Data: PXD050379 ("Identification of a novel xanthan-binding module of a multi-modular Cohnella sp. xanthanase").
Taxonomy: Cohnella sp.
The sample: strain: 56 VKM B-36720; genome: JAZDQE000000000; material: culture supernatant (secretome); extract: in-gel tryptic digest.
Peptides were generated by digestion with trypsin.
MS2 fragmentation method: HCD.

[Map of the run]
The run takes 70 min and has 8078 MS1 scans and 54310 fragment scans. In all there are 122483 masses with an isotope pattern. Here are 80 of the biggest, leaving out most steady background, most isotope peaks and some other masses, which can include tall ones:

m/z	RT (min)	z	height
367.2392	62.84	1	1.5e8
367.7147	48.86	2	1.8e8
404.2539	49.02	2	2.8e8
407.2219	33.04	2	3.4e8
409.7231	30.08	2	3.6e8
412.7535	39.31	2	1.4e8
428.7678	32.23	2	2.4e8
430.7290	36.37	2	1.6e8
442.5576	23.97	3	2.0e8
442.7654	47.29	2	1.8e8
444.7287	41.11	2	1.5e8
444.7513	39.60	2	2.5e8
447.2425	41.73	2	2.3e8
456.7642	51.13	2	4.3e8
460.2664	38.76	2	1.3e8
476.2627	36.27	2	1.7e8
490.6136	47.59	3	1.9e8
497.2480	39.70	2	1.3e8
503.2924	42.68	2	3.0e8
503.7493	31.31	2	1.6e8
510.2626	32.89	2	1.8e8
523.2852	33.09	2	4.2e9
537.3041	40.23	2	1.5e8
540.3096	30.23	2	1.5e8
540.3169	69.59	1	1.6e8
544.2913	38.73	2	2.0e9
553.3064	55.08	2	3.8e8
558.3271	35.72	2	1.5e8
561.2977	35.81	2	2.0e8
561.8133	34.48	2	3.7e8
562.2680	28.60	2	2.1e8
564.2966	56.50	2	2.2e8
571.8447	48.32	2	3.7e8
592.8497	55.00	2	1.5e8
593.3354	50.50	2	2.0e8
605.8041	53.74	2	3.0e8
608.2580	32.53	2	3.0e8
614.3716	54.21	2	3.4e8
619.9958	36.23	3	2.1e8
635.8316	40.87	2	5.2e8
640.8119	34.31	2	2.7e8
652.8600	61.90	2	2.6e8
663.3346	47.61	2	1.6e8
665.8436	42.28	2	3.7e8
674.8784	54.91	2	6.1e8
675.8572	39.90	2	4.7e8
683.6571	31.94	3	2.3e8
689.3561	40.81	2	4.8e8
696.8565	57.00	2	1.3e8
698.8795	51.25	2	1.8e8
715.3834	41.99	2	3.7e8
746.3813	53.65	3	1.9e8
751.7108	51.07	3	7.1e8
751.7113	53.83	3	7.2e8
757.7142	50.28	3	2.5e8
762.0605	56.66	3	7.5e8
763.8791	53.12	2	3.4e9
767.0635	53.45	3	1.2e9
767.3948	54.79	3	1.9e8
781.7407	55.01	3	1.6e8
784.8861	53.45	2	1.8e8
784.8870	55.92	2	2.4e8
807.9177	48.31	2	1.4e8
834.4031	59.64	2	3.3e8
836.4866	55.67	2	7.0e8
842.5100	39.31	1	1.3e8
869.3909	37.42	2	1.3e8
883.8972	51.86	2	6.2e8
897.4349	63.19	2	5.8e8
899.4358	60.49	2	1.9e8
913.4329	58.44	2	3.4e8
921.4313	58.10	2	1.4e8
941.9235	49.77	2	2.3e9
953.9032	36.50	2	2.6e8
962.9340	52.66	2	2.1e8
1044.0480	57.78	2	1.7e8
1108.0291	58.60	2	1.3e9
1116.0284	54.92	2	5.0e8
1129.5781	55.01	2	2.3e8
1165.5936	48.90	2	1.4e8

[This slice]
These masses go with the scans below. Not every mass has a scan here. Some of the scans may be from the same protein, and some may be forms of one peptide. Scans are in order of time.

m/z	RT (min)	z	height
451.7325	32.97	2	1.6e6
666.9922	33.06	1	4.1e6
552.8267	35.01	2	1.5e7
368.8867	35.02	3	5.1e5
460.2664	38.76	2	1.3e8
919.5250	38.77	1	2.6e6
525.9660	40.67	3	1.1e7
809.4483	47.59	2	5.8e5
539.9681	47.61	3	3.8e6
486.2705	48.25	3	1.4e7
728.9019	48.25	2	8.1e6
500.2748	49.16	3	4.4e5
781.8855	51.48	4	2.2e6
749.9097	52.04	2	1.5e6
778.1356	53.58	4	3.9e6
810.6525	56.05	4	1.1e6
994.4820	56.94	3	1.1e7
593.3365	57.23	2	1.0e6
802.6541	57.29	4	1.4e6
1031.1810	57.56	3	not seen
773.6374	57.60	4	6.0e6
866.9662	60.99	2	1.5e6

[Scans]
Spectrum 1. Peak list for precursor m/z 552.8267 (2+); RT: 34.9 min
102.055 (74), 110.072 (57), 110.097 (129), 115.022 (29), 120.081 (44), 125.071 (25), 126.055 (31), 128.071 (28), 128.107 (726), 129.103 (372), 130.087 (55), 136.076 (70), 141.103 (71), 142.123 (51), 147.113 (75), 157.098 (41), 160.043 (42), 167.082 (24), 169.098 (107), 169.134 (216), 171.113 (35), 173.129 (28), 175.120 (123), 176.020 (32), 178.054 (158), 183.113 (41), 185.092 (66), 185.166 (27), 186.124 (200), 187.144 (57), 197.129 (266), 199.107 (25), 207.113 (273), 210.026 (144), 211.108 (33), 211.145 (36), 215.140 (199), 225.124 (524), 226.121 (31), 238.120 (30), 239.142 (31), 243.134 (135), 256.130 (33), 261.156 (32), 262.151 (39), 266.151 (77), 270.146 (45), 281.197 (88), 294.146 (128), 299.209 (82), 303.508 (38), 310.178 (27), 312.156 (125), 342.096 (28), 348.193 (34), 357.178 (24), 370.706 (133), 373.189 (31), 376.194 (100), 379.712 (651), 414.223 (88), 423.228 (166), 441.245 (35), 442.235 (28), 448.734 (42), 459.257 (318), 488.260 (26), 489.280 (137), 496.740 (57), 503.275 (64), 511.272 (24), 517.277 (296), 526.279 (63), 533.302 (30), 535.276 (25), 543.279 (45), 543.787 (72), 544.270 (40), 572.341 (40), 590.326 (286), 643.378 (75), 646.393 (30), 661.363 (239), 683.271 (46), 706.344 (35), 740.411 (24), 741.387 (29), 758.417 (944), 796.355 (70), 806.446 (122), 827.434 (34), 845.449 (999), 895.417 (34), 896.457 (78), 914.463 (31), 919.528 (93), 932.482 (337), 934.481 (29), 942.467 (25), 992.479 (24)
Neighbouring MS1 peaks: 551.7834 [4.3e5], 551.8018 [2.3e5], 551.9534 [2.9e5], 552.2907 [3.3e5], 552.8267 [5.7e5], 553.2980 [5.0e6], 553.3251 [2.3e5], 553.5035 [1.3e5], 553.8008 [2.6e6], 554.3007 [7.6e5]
Hits:
* GKLYAIPTNK: 0.90
Marked peaks: 129.103 is y1-H2O | 130.087 is y1-NH3 | 136.076 is imm(Y) | 147.113 is y1 | 169.098 is b2-NH3 | 186.124 is b2 | 261.156 is y2 | 281.197 is b3-H2O | 299.209 is b3 | 441.245 is y4-H2O | 442.235 is y4-NH3 | 459.257 is y4 | 572.341 is y5 | 643.378 is y6 | 646.393 is b6 | 806.446 is y7 | 919.528 is y8

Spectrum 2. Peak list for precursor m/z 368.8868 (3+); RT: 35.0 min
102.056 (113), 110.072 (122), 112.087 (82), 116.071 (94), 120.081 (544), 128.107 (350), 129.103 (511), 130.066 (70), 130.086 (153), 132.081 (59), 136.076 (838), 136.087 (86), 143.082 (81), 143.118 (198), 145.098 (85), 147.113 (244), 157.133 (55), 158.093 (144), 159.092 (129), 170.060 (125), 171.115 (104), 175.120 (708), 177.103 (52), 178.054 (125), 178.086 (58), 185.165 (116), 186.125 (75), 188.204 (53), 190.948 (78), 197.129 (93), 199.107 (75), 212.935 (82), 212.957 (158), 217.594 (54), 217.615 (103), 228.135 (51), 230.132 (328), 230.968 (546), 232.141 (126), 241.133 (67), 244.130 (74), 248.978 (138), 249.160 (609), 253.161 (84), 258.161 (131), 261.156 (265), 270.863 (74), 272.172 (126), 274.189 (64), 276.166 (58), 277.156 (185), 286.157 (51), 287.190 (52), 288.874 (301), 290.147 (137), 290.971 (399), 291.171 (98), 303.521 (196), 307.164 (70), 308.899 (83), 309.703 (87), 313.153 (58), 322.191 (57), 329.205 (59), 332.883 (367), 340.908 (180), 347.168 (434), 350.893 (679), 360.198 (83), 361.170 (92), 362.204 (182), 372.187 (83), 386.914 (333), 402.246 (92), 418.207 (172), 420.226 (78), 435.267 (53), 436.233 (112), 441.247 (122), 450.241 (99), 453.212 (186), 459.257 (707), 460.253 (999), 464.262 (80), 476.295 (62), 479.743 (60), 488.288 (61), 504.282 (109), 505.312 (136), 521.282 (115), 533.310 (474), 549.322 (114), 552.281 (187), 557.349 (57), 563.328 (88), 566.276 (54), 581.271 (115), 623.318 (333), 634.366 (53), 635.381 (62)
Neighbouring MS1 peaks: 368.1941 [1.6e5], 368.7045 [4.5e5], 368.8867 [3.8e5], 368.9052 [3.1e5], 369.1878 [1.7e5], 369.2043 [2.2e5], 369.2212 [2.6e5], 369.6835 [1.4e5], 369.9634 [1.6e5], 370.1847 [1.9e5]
The same neutral mass as scan 1, in a different charge state and at about the same time. The peaks in common include that scan's b2, y1, y2 and y4.
Hits:
* GKLYAIPTNK: 0.99
Marked peaks: 129.103 is y1-H2O | 130.086 is y1-NH3 | 136.076 is imm(Y) | 147.113 is y1 | 186.125 is b2 | 230.132 is y4 2+ | 244.130 is y2-NH3 | 261.156 is y2 | 322.191 is y6 2+ | 362.204 is y3 | 441.247 is y4-H2O | 459.257 is y4 | 505.312 is a5 | 533.310 is b5

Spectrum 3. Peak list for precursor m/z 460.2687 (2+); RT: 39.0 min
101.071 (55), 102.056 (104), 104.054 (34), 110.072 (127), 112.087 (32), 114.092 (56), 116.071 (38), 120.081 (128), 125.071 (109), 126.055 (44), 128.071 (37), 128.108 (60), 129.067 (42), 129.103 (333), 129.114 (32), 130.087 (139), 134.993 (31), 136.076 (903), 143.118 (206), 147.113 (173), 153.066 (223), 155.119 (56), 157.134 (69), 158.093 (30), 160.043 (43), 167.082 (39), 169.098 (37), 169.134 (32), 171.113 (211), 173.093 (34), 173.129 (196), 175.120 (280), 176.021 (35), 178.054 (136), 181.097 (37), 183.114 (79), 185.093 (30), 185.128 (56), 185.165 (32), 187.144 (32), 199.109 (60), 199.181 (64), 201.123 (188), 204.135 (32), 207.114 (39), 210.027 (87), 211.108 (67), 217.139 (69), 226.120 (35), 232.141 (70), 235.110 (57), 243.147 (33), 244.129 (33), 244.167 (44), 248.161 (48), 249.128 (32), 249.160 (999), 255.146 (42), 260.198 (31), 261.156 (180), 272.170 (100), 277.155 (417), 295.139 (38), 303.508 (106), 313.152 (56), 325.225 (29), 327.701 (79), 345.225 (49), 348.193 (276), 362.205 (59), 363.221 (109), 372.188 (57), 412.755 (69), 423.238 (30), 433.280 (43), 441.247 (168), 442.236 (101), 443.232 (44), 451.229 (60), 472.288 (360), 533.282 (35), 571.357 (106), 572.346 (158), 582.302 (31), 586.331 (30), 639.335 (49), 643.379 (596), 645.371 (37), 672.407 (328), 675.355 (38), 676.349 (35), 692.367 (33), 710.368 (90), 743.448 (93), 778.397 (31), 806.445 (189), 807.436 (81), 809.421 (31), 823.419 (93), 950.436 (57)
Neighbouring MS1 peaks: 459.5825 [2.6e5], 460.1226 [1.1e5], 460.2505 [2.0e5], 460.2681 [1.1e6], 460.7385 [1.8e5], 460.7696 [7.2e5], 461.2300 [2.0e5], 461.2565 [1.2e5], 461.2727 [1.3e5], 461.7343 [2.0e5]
Relative to scan 2, the neutral mass is about 185.12 Da lighter. Shared peaks include scan 2's y1, y2 and y3. Shifted by that mass: scan 2's b5 to 348.193 (b3 here).
Hits:
* LYAIPTNK: 0.90
Marked peaks: 129.103 is y1-H2O | 130.087 is y1-NH3 | 136.076 is imm(Y) | 147.113 is y1 | 157.134 is int AI-CO | 171.113 is int PT-CO | 181.097 is int PT-H2O | 185.128 is int AI | 199.109 is int PT | 207.114 is int YA-CO | 235.110 is int YA | 243.147 is y2-H2O | 244.129 is y2-NH3 | 249.160 is a2 | 261.156 is y2 | 277.155 is b2 | 295.139 is int PTN-H2O | 313.152 is int PTN | 348.193 is b3 | 362.205 is y3 | 441.247 is y4-H2O | 442.236 is y4-NH3 | 572.346 is y5 | 643.379 is y6 | 806.445 is y7

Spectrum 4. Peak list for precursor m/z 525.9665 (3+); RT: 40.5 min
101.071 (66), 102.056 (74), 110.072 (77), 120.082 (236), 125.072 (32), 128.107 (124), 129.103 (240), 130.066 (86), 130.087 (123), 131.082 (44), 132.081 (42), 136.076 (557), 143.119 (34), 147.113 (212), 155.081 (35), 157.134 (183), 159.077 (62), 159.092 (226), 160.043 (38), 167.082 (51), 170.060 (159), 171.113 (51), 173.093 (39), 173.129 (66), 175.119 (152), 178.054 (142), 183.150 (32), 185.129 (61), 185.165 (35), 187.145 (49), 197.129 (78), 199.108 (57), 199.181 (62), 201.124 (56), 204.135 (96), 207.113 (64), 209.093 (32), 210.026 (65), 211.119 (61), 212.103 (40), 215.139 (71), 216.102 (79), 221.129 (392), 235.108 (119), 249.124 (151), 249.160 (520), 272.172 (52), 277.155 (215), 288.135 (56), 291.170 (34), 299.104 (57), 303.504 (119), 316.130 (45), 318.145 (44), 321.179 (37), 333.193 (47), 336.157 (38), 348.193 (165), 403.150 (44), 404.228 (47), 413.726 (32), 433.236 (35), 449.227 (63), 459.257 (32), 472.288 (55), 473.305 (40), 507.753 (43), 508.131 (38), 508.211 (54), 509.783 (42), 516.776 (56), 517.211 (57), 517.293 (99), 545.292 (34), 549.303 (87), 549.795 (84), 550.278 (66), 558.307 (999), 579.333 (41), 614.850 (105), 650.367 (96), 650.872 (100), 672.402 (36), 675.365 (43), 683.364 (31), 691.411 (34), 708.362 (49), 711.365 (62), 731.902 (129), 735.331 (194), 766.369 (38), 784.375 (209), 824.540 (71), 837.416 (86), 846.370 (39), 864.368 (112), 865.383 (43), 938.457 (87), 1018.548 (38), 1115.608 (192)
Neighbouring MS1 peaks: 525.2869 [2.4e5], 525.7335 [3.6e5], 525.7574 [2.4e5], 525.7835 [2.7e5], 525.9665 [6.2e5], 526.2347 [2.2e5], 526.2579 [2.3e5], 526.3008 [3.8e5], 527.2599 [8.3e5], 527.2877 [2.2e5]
Compared with scan 3, this peptide measures about 656.35 Da heavier. Shared peaks include that scan's b2, b3 and y1. Moved by the same mass: that scan's y3 to 1018.548 (y9 here).
Hits:
* LYAIPTNKEITQGK: 0.99
Marked peaks: 101.071 is imm(Q) | 102.056 is imm(E) | 129.103 is y1-H2O | 130.087 is y1-NH3 | 136.076 is imm(Y) | 147.113 is y1 | 204.135 is y2 | 249.160 is a2 | 277.155 is b2 | 348.193 is b3 | 433.236 is y4 | 459.257 is y8 2+ | 509.783 is y9 2+ | 549.303 is y10-H2O 2+ | 549.795 is y10-NH3 2+ | 558.307 is y10 2+ | 614.850 is y11 2+ | 650.367 is y12 2+ | 650.872 is y12 2+ 13C | 675.365 is y6 | 731.902 is y13 2+ | 1018.548 is y9 | 1115.608 is y10

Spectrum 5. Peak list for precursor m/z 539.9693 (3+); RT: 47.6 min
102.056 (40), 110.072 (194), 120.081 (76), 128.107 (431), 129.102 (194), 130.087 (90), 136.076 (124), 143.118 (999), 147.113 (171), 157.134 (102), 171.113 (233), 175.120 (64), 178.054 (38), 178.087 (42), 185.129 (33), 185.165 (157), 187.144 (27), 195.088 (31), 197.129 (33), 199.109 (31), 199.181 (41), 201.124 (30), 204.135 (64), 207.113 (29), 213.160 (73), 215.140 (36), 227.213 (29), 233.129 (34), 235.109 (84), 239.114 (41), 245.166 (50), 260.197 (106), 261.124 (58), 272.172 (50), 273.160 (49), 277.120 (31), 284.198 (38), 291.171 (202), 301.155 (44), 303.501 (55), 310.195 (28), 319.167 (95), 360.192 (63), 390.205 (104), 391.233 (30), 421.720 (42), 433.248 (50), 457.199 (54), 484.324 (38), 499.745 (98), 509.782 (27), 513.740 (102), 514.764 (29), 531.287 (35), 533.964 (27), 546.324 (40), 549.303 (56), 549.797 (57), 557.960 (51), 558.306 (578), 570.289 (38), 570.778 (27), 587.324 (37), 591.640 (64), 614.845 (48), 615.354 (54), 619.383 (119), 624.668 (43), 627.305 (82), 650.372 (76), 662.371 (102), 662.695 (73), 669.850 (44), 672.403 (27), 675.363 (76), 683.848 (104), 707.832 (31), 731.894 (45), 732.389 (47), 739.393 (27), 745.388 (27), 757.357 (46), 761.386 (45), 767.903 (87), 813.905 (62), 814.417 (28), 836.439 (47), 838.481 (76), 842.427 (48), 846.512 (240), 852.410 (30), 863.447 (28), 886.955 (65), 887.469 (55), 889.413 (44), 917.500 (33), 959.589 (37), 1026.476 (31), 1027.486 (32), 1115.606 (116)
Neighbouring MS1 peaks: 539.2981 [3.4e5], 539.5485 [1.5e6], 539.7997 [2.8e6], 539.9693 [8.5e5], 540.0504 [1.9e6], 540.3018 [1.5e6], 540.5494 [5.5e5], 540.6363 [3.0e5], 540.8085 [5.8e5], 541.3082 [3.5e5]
Relative to scan 4, this peptide measures about 42.01 Da heavier. The peaks in common include scan 4's y4, y6, y9 2+, y10, y10 2+, y11 2+, y12 2+ and y13 2+. Moved by the same mass: scan 4's b2 to 319.167, b3 to 390.205.
Hits:
* [Acetyl]-LYAIPTNKEITQGK: 0.85
* something else: 0.15
Marked peaks: 102.056 is imm(E) | 128.107 is a1 | 129.102 is y1-H2O | 130.087 is y1-NH3 | 136.076 is imm(Y) | 147.113 is y1 | 204.135 is y2 | 291.171 is a2 | 301.155 is b2-H2O | 319.167 is b2 | 390.205 is b3 | 433.248 is y4 | 509.782 is y9 2+ | 533.964 is p-H2O 3+ | 546.324 is y5 | 549.303 is y10-H2O 2+ | 549.797 is y10-NH3 2+ | 558.306 is y10 2+ | 570.289 is int PTNKE | 614.845 is y11 2+ | 650.372 is y12 2+ | 675.363 is y6 | 731.894 is y13 2+ | 732.389 is y13 2+ 13C | 917.500 is y8 | 1115.606 is y10

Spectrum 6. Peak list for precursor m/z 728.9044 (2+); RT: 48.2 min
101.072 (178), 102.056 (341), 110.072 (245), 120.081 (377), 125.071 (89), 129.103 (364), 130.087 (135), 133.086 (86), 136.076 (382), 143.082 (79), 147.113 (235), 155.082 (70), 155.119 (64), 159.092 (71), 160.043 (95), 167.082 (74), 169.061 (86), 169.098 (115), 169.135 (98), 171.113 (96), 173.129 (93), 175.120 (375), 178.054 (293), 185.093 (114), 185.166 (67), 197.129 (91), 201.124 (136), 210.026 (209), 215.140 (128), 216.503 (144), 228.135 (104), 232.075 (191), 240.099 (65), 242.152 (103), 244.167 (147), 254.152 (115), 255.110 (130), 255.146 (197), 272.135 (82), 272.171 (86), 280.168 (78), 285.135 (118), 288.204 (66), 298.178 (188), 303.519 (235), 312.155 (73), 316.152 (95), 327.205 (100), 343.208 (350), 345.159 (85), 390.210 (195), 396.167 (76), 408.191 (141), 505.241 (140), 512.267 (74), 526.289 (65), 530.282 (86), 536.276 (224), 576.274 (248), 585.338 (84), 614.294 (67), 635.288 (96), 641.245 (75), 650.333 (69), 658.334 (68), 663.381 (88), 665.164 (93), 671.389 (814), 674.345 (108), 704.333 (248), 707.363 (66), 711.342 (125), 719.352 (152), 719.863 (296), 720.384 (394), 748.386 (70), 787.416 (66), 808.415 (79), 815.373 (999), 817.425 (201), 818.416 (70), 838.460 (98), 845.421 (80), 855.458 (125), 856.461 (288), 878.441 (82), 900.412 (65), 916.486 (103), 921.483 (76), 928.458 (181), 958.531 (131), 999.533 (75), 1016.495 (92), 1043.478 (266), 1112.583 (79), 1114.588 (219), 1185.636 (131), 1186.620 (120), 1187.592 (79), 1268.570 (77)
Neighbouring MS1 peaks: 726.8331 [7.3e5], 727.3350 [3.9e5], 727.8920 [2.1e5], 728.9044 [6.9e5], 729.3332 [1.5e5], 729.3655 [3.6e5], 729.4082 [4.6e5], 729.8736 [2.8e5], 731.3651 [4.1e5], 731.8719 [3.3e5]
Hits:
* DRLNPLYLEAPR: 0.99
Marked peaks: 102.056 is imm(E) | 136.076 is imm(Y) | 175.120 is y1 | 255.110 is b2-NH3 | 255.146 is y2-NH3 | 272.135 is b2 | 272.171 is y2 | 343.208 is y3 | 585.338 is y5 | 671.389 is y11 2+ | 720.384 is p-NH3 2+ | 748.386 is y6 | 958.531 is y8 | 1114.588 is b9 | 1185.636 is b10

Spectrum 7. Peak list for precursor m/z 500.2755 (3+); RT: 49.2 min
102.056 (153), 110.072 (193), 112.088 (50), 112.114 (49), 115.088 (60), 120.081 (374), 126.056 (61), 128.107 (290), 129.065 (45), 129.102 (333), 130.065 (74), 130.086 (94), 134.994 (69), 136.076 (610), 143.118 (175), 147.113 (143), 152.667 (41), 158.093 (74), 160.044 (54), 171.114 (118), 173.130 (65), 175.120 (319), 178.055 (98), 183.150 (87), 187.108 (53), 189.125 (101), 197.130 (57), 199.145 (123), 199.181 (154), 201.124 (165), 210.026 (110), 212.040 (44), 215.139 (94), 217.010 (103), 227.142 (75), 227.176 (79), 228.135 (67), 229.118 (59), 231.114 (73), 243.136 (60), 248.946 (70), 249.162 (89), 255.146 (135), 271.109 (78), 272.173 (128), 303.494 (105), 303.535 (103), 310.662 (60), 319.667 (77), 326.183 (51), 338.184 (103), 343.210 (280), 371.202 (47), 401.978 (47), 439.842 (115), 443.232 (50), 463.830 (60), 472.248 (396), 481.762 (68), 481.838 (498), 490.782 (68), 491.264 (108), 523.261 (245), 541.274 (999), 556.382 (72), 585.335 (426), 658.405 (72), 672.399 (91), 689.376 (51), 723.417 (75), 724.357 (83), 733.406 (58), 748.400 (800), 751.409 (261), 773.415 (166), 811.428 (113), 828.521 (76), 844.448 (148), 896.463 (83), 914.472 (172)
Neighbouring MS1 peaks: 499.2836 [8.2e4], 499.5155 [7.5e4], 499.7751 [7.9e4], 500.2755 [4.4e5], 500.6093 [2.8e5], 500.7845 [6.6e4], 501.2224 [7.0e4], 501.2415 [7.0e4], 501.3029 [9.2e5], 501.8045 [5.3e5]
Against scan 6, this peptide measures about 42.01 Da heavier. The peaks in common include that scan's y1, y2, y3, y5 and y6.
Hits:
* [Acetyl]-DRLNPLYLEAPR: 0.75
* something else: 0.25
Marked peaks: 102.056 is imm(E) | 112.088 is imm(R-NH3) | 136.076 is imm(Y) | 158.093 is y1-NH3 | 175.120 is y1 | 215.139 is int LE-CO | 228.135 is int LN | 243.136 is int LE | 255.146 is y2-NH3 | 272.173 is y2 | 310.662 is b5-H2O 2+ | 319.667 is b5 2+ | 326.183 is y3-NH3 | 343.210 is y3 | 472.248 is y4 | 523.261 is b4-H2O | 541.274 is b4 | 585.335 is y5 | 723.417 is a6 | 733.406 is b6-H2O | 748.400 is y6 | 751.409 is b6 | 844.448 is y7-NH3 | 896.463 is b7-H2O | 914.472 is b7

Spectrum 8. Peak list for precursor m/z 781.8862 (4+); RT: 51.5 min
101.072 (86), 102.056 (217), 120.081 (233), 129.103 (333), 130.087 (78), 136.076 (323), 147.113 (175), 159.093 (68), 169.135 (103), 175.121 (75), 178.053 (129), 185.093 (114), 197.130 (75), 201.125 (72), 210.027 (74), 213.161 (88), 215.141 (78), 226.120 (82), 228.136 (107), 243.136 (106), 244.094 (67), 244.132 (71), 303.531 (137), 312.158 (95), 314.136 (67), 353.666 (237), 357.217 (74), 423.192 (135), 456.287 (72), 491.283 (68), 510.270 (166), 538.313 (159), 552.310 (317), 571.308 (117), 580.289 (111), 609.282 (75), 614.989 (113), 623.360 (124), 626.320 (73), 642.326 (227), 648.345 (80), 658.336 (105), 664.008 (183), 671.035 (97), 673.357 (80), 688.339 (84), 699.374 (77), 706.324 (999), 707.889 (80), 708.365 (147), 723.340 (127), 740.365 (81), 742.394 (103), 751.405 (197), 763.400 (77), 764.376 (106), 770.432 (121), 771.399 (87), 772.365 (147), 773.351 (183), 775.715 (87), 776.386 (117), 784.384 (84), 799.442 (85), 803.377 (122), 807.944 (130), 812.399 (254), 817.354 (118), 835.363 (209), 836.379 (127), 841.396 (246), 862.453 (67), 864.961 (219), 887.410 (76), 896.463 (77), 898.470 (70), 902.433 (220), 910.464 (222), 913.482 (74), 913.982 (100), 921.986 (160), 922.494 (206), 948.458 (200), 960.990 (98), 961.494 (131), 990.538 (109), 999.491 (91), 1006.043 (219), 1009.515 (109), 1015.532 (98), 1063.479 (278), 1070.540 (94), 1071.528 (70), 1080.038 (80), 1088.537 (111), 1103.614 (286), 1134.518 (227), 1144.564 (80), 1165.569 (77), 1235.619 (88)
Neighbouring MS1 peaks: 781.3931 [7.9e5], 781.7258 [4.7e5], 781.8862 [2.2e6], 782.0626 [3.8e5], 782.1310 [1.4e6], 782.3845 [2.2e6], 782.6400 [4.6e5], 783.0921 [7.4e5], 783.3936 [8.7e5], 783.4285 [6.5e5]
Hits:
* KDIVDKYQIPIDSINTM[Oxidation]ADLEPWM[Oxidation]EK: 0.99
Marked peaks: 101.072 is imm(Q) | 102.056 is imm(E) | 129.103 is y1-H2O | 130.087 is y1-NH3 | 136.076 is imm(Y) | 147.113 is y1 | 159.093 is imm(W) | 226.120 is b2-H2O | 244.132 is b2 | 353.666 is y5 2+ | 357.217 is b3 | 423.192 is y3 | 456.287 is b4 | 552.310 is b9 2+ | 571.308 is b5 | 609.282 is y4 | 642.326 is y5-CH4SO | 706.324 is y5 | 817.354 is y6-H2O | 835.363 is y6 | 862.453 is b7 | 913.482 is b16-H2O 2+ | 913.982 is b16-NH3 2+ | 922.494 is b16 2+ | 948.458 is y7 | 990.538 is b8 | 999.491 is y25 3+ | 1063.479 is y8 | 1080.038 is b19-H2O 2+ | 1103.614 is b9 | 1134.518 is y9

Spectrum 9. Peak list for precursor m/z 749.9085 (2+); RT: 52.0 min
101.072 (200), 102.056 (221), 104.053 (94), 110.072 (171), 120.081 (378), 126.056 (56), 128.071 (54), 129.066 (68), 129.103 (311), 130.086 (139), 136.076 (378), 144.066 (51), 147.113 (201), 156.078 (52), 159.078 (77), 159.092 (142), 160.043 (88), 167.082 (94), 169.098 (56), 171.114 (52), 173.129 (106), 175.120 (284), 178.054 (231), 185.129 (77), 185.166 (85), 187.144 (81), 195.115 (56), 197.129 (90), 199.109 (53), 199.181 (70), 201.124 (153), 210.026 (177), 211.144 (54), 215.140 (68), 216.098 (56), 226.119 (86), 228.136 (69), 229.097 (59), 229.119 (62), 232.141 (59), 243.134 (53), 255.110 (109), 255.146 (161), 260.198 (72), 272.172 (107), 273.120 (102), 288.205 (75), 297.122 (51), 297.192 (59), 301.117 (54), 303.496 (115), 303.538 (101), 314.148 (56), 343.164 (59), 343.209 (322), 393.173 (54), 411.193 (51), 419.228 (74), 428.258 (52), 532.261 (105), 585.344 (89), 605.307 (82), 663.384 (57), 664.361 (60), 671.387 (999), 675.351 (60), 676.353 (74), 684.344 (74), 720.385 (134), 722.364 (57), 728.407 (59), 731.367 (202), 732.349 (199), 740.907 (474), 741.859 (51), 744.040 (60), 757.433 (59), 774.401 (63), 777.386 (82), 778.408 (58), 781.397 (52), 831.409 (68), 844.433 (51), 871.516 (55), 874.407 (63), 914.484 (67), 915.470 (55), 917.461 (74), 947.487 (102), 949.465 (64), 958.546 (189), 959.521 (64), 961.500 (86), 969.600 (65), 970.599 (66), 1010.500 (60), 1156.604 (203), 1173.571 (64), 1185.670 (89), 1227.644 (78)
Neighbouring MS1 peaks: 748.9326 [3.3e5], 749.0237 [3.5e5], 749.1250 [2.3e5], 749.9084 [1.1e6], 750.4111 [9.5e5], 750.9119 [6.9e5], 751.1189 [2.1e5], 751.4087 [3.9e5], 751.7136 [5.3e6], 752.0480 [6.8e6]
Compared with scan 6, this peptide measures about 42.01 Da heavier. Recurring here: scan 6's y1, y2, y3, y5, y8 and y11 2+. Shifted by that mass: scan 6's b2 to 314.148, b9 to 1156.604, b10 to 1227.644.
Hits:
* [Acetyl]-DRLNPLYLEAPR: 0.80
* something else: 0.20
Marked peaks: 102.056 is imm(E) | 136.076 is imm(Y) | 175.120 is y1 | 255.146 is y2-NH3 | 272.172 is y2 | 297.122 is b2-NH3 | 314.148 is b2 | 343.209 is y3 | 585.344 is y5 | 671.387 is y11 2+ | 731.367 is y6-NH3 | 740.907 is p-H2O 2+ | 914.484 is b7 | 958.546 is y8 | 1156.604 is b9 | 1185.670 is y10 | 1227.644 is b10

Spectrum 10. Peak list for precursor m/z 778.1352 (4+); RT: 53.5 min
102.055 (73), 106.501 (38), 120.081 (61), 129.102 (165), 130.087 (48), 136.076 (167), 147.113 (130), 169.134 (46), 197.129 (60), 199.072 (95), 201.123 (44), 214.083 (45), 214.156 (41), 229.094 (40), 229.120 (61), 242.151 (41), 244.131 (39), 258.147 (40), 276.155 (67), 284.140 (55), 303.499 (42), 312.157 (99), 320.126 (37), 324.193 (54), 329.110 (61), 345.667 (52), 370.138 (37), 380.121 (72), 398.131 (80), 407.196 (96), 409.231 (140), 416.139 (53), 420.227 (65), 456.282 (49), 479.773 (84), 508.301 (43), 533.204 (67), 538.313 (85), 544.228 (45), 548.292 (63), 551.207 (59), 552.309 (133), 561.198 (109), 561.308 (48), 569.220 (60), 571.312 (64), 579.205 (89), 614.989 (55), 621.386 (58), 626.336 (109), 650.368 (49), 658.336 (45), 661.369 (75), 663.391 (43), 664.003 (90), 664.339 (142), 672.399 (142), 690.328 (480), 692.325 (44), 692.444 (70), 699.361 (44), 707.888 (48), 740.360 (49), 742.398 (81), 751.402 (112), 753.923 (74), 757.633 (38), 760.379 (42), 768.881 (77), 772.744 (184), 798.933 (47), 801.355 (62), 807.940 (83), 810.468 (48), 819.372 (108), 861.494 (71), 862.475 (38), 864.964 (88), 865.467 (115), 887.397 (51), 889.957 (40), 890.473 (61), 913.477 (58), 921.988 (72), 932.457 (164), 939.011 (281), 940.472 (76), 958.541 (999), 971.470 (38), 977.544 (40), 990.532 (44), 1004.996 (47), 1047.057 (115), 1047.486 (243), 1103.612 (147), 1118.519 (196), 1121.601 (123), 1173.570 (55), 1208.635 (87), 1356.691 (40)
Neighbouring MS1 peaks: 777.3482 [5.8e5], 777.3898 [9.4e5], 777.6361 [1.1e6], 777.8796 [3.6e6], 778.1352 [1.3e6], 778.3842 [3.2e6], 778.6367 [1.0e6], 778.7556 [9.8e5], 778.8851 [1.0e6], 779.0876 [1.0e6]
Compared with scan 8, the neutral mass is about 15.00 Da lighter. The peaks in common include scan 8's b2, b4, b5, b8, b9, b9 2+ and y1.
Hits:
* KDIVDKYQIPIDSIN[Deamidated]TM[Oxidation]ADLEPWMEK: 0.80
* KDIVDKYQIPIDSINTM[Oxidation]ADLEPWMEK with an M+1 precursor: 0.10
Marked peaks (top candidate): 102.055 is imm(E) | 129.102 is y1-H2O | 130.087 is y1-NH3 | 136.076 is imm(Y) | 147.113 is y1 | 244.131 is b2 | 258.147 is y2-H2O | 276.155 is y2 | 320.126 is int TM[Oxidation]A | 345.667 is y5 2+ | 407.196 is y3 | 420.227 is int KYQ | 456.282 is b4 | 552.309 is b9 2+ | 571.312 is b5 | 690.328 is y5 | 801.355 is y6-H2O | 819.372 is y6 | 862.475 is b7 | 932.457 is y7 | 990.532 is b8 | 1047.486 is y8 | 1103.612 is b9 | 1118.519 is y9

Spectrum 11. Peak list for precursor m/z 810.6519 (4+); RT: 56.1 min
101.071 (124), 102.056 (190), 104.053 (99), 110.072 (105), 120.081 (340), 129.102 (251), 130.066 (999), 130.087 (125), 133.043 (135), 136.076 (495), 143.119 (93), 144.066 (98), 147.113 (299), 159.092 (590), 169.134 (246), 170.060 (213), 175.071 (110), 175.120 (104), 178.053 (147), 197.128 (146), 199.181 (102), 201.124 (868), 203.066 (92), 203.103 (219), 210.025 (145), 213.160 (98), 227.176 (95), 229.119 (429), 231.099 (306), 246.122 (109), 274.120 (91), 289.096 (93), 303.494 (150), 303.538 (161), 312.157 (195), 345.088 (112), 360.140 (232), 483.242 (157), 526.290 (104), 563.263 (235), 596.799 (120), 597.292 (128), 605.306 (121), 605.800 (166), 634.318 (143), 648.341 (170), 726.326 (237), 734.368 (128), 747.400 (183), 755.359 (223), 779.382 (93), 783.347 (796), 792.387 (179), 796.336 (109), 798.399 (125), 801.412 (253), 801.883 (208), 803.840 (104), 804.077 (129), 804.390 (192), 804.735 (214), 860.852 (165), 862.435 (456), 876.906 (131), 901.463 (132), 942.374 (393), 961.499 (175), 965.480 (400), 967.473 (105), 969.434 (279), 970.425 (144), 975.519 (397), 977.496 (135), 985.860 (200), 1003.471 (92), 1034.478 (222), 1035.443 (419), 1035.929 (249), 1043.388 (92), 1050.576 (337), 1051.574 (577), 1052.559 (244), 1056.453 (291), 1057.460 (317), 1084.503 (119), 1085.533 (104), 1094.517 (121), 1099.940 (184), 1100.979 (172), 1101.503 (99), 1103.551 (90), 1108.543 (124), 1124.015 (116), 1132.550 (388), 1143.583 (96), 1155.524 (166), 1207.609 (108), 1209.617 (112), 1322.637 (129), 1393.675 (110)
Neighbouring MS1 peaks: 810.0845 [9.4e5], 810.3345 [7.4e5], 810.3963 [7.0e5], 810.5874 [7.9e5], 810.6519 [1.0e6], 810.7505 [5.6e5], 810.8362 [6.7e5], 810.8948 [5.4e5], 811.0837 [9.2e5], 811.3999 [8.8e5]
Hits:
* DIVDKYQIPIDSINTMADLEPW[Dioxidation]M[Oxidation]EKVK: 0.30
* something else: 0.70
Marked peaks: 101.071 is imm(Q) | 102.056 is imm(E) | 104.053 is imm(M) | 129.102 is y1-H2O | 130.087 is y1-NH3 | 136.076 is imm(Y) | 147.113 is y1 | 159.092 is imm(W) | 201.124 is a2 | 229.119 is b2 | 483.242 is y7 2+ | 526.290 is int PIDSI | 734.368 is b6 | 862.435 is b7 | 965.480 is y7 | 975.519 is b8 | 1094.517 is y8 | 1207.609 is y9 | 1322.637 is y10 | 1393.675 is y11

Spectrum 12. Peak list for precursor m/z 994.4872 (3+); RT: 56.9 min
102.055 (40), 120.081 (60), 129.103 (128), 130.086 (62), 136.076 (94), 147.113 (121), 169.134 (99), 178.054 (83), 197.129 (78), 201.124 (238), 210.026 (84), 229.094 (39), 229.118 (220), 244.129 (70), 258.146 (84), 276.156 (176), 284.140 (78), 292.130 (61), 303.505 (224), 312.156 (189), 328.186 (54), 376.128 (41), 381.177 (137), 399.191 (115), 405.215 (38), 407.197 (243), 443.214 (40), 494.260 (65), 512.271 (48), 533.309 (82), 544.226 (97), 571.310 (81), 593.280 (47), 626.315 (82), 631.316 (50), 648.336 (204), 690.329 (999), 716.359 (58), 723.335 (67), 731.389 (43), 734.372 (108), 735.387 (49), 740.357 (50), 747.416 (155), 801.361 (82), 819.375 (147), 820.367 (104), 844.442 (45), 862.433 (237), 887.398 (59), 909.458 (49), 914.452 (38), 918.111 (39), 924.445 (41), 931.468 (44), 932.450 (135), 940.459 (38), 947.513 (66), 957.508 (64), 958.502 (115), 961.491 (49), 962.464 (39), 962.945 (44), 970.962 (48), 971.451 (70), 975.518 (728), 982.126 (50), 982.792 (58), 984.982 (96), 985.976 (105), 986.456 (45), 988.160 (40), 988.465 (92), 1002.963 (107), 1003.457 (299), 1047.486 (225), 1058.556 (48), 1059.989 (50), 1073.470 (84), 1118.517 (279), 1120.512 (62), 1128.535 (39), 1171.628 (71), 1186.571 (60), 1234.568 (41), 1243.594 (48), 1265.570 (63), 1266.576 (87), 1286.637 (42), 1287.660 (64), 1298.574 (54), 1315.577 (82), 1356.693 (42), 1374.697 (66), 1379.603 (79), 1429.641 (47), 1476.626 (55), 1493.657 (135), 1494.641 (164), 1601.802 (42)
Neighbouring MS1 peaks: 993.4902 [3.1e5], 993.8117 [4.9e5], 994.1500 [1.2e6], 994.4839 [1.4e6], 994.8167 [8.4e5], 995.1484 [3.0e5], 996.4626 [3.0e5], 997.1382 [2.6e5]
Hits:
* DIVDKYQIPIDSINTM[Oxidation]ADLEPWMEK with an M+1 precursor: 0.98
Marked peaks: 102.055 is imm(E) | 129.103 is y1-H2O | 130.086 is y1-NH3 | 136.076 is imm(Y) | 147.113 is y1 | 201.124 is a2 | 229.118 is b2 | 244.129 is int DK | 258.146 is y2-H2O | 276.156 is y2 | 284.140 is int PW | 292.130 is int YQ | 328.186 is b3 | 405.215 is int YQI | 407.197 is y3 | 443.214 is b4 | 533.309 is int KYQI | 544.226 is int EPWM | 571.310 is b5 | 593.280 is y4 | 690.329 is y5 | 716.359 is b6-H2O | 734.372 is b6 | 801.361 is y6-H2O | 819.375 is y6 | 862.433 is b7 | 914.452 is y7-H2O | 918.111 is y23 3+ | 932.450 is y7 | 957.508 is b8-H2O | 975.518 is b8 | 988.465 is p-NH3 3+ | 1003.457 is y17 2+ | 1047.486 is y8 | 1118.517 is y9 | 1265.570 is y10 | 1266.576 is y10 13C

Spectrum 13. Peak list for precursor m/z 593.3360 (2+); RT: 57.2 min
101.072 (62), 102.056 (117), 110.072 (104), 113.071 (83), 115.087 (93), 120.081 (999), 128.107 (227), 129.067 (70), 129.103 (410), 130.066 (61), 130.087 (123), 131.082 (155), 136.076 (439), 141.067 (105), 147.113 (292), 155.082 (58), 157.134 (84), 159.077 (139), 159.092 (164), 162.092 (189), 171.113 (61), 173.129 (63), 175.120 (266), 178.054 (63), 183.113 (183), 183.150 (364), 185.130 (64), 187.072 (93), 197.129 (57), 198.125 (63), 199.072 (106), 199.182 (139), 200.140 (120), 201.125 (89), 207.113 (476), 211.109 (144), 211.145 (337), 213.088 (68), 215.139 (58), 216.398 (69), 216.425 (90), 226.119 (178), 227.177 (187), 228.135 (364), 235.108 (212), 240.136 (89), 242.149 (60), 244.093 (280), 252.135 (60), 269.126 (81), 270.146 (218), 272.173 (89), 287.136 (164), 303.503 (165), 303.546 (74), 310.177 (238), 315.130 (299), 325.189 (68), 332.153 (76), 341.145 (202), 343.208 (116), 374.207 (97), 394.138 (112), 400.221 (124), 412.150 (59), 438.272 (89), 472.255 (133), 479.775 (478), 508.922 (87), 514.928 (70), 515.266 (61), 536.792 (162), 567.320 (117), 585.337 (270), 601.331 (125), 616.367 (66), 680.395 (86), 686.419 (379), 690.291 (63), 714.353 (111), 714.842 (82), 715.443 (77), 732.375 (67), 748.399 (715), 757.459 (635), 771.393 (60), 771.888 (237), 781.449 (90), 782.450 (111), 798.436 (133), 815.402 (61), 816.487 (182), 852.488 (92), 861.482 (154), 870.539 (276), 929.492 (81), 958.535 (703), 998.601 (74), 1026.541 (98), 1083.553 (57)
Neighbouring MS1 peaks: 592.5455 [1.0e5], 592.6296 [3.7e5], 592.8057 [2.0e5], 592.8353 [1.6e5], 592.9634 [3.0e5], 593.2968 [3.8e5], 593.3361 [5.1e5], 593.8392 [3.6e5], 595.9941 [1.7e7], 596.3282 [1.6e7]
Compared with scan 6, this peptide measures about 271.14 Da lighter. The peaks in common include scan 6's y1, y2, y3, y5, y6 and y8.
Hits:
* LNPLYLEAPR: 0.99
Marked peaks: 102.056 is imm(E) | 136.076 is imm(Y) | 175.120 is y1 | 200.140 is a2 | 211.109 is b2-NH3 | 228.135 is b2 | 272.173 is y2 | 325.189 is b3 | 343.208 is y3 | 374.207 is int PLY | 438.272 is b4 | 472.255 is y4 | 479.775 is y8 2+ | 536.792 is y9 2+ | 567.320 is y5-H2O | 585.337 is y5 | 601.331 is b5 | 748.399 is y6 | 861.482 is y7 | 958.535 is y8

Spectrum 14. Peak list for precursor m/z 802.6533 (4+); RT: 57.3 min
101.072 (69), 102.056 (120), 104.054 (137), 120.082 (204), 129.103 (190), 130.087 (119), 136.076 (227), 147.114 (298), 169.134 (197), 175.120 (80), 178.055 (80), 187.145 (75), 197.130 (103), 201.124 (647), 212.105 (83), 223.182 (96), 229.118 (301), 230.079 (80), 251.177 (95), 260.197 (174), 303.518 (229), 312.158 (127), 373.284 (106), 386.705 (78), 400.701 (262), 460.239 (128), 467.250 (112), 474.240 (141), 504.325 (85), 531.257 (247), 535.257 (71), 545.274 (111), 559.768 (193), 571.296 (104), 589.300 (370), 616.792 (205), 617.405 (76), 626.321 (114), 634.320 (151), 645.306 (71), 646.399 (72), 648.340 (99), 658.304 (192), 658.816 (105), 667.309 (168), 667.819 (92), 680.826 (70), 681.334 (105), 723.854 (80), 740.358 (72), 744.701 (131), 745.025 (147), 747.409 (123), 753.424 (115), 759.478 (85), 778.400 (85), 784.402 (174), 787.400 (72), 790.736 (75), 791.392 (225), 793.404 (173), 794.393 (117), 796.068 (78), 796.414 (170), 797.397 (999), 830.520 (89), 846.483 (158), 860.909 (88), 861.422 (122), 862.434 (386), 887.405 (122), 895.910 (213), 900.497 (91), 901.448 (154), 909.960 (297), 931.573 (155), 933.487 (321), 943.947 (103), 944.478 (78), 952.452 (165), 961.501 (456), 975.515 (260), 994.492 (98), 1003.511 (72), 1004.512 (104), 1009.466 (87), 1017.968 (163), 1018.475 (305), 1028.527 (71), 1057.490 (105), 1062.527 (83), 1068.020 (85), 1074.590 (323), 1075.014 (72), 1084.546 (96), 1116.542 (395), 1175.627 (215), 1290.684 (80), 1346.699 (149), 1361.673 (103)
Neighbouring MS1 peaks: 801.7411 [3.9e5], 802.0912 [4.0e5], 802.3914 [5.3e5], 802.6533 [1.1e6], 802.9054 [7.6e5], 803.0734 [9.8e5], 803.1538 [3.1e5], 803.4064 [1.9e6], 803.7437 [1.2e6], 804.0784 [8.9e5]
Hits:
* DIVDKYQIPIDSINTMADLEPWM[Oxidation]EKVK: 0.90
Marked peaks: 101.072 is imm(Q) | 102.056 is imm(E) | 104.054 is imm(M) | 129.103 is y1-H2O | 130.087 is y1-NH3 | 136.076 is imm(Y) | 147.114 is y1 | 201.124 is a2 | 229.118 is b2 | 467.250 is y7 2+ | 681.334 is y11 2+ | 745.025 is y19 3+ | 797.397 is y13 2+ | 862.434 is b7 | 933.487 is y7 | 975.515 is b8 | 1062.527 is y8 | 1175.627 is y9 | 1361.673 is y11

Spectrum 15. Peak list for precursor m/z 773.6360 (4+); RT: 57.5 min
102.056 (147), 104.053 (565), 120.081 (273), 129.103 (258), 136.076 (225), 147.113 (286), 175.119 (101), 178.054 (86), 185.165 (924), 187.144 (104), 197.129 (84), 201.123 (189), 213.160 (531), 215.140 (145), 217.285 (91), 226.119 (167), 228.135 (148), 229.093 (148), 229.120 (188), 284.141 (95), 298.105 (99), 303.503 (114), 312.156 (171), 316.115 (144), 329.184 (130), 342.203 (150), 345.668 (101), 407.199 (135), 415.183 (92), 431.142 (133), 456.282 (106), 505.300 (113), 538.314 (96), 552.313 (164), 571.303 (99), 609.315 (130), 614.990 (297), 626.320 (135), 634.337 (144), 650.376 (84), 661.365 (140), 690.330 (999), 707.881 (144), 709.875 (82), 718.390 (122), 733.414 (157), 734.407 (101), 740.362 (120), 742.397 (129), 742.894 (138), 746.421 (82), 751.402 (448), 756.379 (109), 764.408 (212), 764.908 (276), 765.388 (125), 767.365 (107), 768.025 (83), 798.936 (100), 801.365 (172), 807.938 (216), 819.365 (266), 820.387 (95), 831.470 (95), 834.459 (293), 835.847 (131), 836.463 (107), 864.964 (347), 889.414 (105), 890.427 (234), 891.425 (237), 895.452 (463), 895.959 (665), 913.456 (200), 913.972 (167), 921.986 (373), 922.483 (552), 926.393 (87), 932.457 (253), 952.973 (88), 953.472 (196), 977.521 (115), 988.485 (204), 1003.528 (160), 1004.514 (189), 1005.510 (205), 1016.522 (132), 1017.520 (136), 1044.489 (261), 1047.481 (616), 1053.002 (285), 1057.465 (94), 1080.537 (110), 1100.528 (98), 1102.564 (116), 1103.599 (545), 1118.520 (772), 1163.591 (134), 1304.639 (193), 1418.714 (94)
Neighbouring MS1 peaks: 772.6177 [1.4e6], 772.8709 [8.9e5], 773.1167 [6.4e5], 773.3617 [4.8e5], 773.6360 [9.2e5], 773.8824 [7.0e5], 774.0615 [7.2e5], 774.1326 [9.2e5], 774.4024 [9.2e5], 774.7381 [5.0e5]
Hits:
* KDIVDKYQIPIDSIN[Ammonia-loss]TM[Oxidation]ADLEPWMEK: 0.30
* something else: 0.70
Marked peaks: 102.056 is imm(E) | 104.053 is imm(M) | 129.103 is y1-H2O | 136.076 is imm(Y) | 147.113 is y1 | 226.119 is b2-H2O | 312.156 is int IN[Ammonia-loss]T | 345.668 is y5 2+ | 407.199 is y3 | 415.183 is int PWM | 456.282 is b4 | 552.313 is b9 2+ | 571.303 is b5 | 690.330 is y5 | 801.365 is y6-H2O | 819.365 is y6 | 913.972 is b16 2+ | 932.457 is y7 | 988.485 is y25 3+ | 1047.481 is y8 | 1080.537 is b19 2+ | 1100.528 is y9-H2O | 1103.599 is b9 | 1118.520 is y9

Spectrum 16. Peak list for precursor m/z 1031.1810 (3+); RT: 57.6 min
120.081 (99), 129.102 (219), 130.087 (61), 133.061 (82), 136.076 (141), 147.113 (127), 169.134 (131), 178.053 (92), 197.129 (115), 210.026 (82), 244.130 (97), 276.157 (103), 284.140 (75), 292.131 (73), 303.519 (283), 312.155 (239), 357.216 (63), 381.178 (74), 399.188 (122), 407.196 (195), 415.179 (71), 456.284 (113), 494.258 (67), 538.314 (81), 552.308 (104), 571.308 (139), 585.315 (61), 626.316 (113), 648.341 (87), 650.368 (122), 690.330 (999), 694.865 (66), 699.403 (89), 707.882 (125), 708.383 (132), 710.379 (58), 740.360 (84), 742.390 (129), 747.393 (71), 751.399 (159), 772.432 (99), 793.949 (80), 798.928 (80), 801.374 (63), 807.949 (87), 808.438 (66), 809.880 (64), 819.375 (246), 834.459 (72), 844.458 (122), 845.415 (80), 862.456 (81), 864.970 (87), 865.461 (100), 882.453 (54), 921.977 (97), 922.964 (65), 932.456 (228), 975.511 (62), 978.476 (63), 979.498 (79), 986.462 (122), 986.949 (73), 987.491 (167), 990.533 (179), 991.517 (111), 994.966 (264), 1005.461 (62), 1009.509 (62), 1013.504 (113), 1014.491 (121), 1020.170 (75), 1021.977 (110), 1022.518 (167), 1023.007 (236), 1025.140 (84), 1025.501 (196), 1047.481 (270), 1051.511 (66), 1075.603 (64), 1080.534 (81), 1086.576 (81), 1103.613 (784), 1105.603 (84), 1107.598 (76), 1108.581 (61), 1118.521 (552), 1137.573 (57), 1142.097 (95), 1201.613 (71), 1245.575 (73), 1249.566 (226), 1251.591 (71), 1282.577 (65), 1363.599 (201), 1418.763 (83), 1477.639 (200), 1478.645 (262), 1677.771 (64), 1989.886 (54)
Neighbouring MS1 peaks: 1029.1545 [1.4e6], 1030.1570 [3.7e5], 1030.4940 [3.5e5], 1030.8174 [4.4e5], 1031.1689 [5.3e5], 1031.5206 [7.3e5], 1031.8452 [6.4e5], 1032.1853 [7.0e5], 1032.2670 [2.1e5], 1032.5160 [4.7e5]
Against scan 8, this peptide measures about 32.99 Da lighter. The peaks in common include that scan's b3, b4, b5, b7, b8, b9, b9 2+ and y1.
Hits:
* KDIVDKYQIP[Oxidation]IDSIN[Ammonia-loss]TMADLEPWMEK: 0.65
* KDIVDKYQIPIDSIN[Ammonia-loss]TM[Oxidation]ADLEPWMEK: 0.10
* something else: 0.25
Marked peaks (top candidate): 129.102 is y1-H2O | 130.087 is y1-NH3 | 136.076 is imm(Y) | 147.113 is y1 | 244.130 is b2 | 276.157 is y2 | 284.140 is int PW | 292.131 is int YQ | 312.155 is int IN[Ammonia-loss]T | 357.216 is b3 | 399.188 is int SIN[Ammonia-loss]T | 407.196 is y3 | 415.179 is int PWM | 456.284 is b4 | 552.308 is b9 2+ | 571.308 is b5 | 690.330 is y5 | 699.403 is b6 | 801.374 is y6-H2O | 819.375 is y6 | 844.458 is b7-H2O | 862.456 is b7 | 921.977 is b16 2+ | 932.456 is y7 | 987.491 is b17 2+ | 990.533 is b8 | 994.966 is y17 2+ | 1014.491 is b18-NH3 2+ | 1023.007 is b18 2+ | 1025.501 is p-NH3 3+ | 1047.481 is y8 | 1051.511 is y18 2+ | 1080.534 is b19 2+ | 1086.576 is b9-NH3 | 1103.613 is b9 | 1118.521 is y9 | 1201.613 is b21 2+ | 1249.566 is y10

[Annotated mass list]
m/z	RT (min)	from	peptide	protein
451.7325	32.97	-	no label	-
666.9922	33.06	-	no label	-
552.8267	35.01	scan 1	GKLYAIPTNK	ABC transporter substrate-binding protein (A0ABT6TMN1)
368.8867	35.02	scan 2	GKLYAIPTNK	ABC transporter substrate-binding protein (A0ABT6TMN1)
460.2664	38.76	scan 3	LYAIPTNK	ABC transporter substrate-binding protein (A0ABT6TMN1)
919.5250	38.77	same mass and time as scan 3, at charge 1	LYAIPTNK	ABC transporter substrate-binding protein (A0ABT6TMN1)
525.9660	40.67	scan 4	LYAIPTNKEITQGK	ABC transporter substrate-binding protein (A0ABT6TMN1)
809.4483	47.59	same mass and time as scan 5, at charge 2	[Acetyl]-LYAIPTNKEITQGK	ABC transporter substrate-binding protein (A0ABT6TMN1)
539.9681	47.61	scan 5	[Acetyl]-LYAIPTNKEITQGK	ABC transporter substrate-binding protein (A0ABT6TMN1)
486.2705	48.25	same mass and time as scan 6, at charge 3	DRLNPLYLEAPR	ABC transporter substrate-binding protein (A0ABT6TMN1)
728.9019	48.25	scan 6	DRLNPLYLEAPR	ABC transporter substrate-binding protein (A0ABT6TMN1)
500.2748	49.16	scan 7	[Acetyl]-DRLNPLYLEAPR (uncertain)	ABC transporter substrate-binding protein (A0ABT6TMN1), if the peptide is right
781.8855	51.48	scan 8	KDIVDKYQIPIDSINTM[Oxidation]ADLEPWM[Oxidation]EK	ABC transporter substrate-binding protein (A0ABT6TMN1)
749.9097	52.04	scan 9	[Acetyl]-DRLNPLYLEAPR (uncertain)	ABC transporter substrate-binding protein (A0ABT6TMN1), if the peptide is right
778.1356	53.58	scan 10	KDIVDKYQIPIDSIN[Deamidated]TM[Oxidation]ADLEPWMEK (uncertain)	ABC transporter substrate-binding protein (A0ABT6TMN1)
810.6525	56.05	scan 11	DIVDKYQIPIDSINTMADLEPW[Dioxidation]M[Oxidation]EKVK (only a guess)	ABC transporter substrate-binding protein (A0ABT6TMN1), if the peptide is right
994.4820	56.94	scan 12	DIVDKYQIPIDSINTM[Oxidation]ADLEPWMEK with an M+1 precursor	ABC transporter substrate-binding protein (A0ABT6TMN1)
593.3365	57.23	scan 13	LNPLYLEAPR	ABC transporter substrate-binding protein (A0ABT6TMN1)
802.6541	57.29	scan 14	DIVDKYQIPIDSINTMADLEPWM[Oxidation]EKVK	ABC transporter substrate-binding protein (A0ABT6TMN1)
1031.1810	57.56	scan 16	KDIVDKYQIP[Oxidation]IDSIN[Ammonia-loss]TMADLEPWMEK (uncertain)	ABC transporter substrate-binding protein (A0ABT6TMN1), if the peptide is right
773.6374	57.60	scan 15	KDIVDKYQIPIDSIN[Ammonia-loss]TM[Oxidation]ADLEPWMEK (only a guess)	ABC transporter substrate-binding protein (A0ABT6TMN1), if the peptide is right
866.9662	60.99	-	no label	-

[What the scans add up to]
- Scans 1, 2, 3, 4, 5, 6, 8, 10, 12, 13 and 14: 8 peptides of ABC transporter substrate-binding protein (KB449_19570, A0ABT6TMN1, Cohnella hashimotonis). These scans cover residues 162-173, 176-191 and 197-224 of its 538 residues. Scans 7, 9, 11, 15 and 16 may belong here too.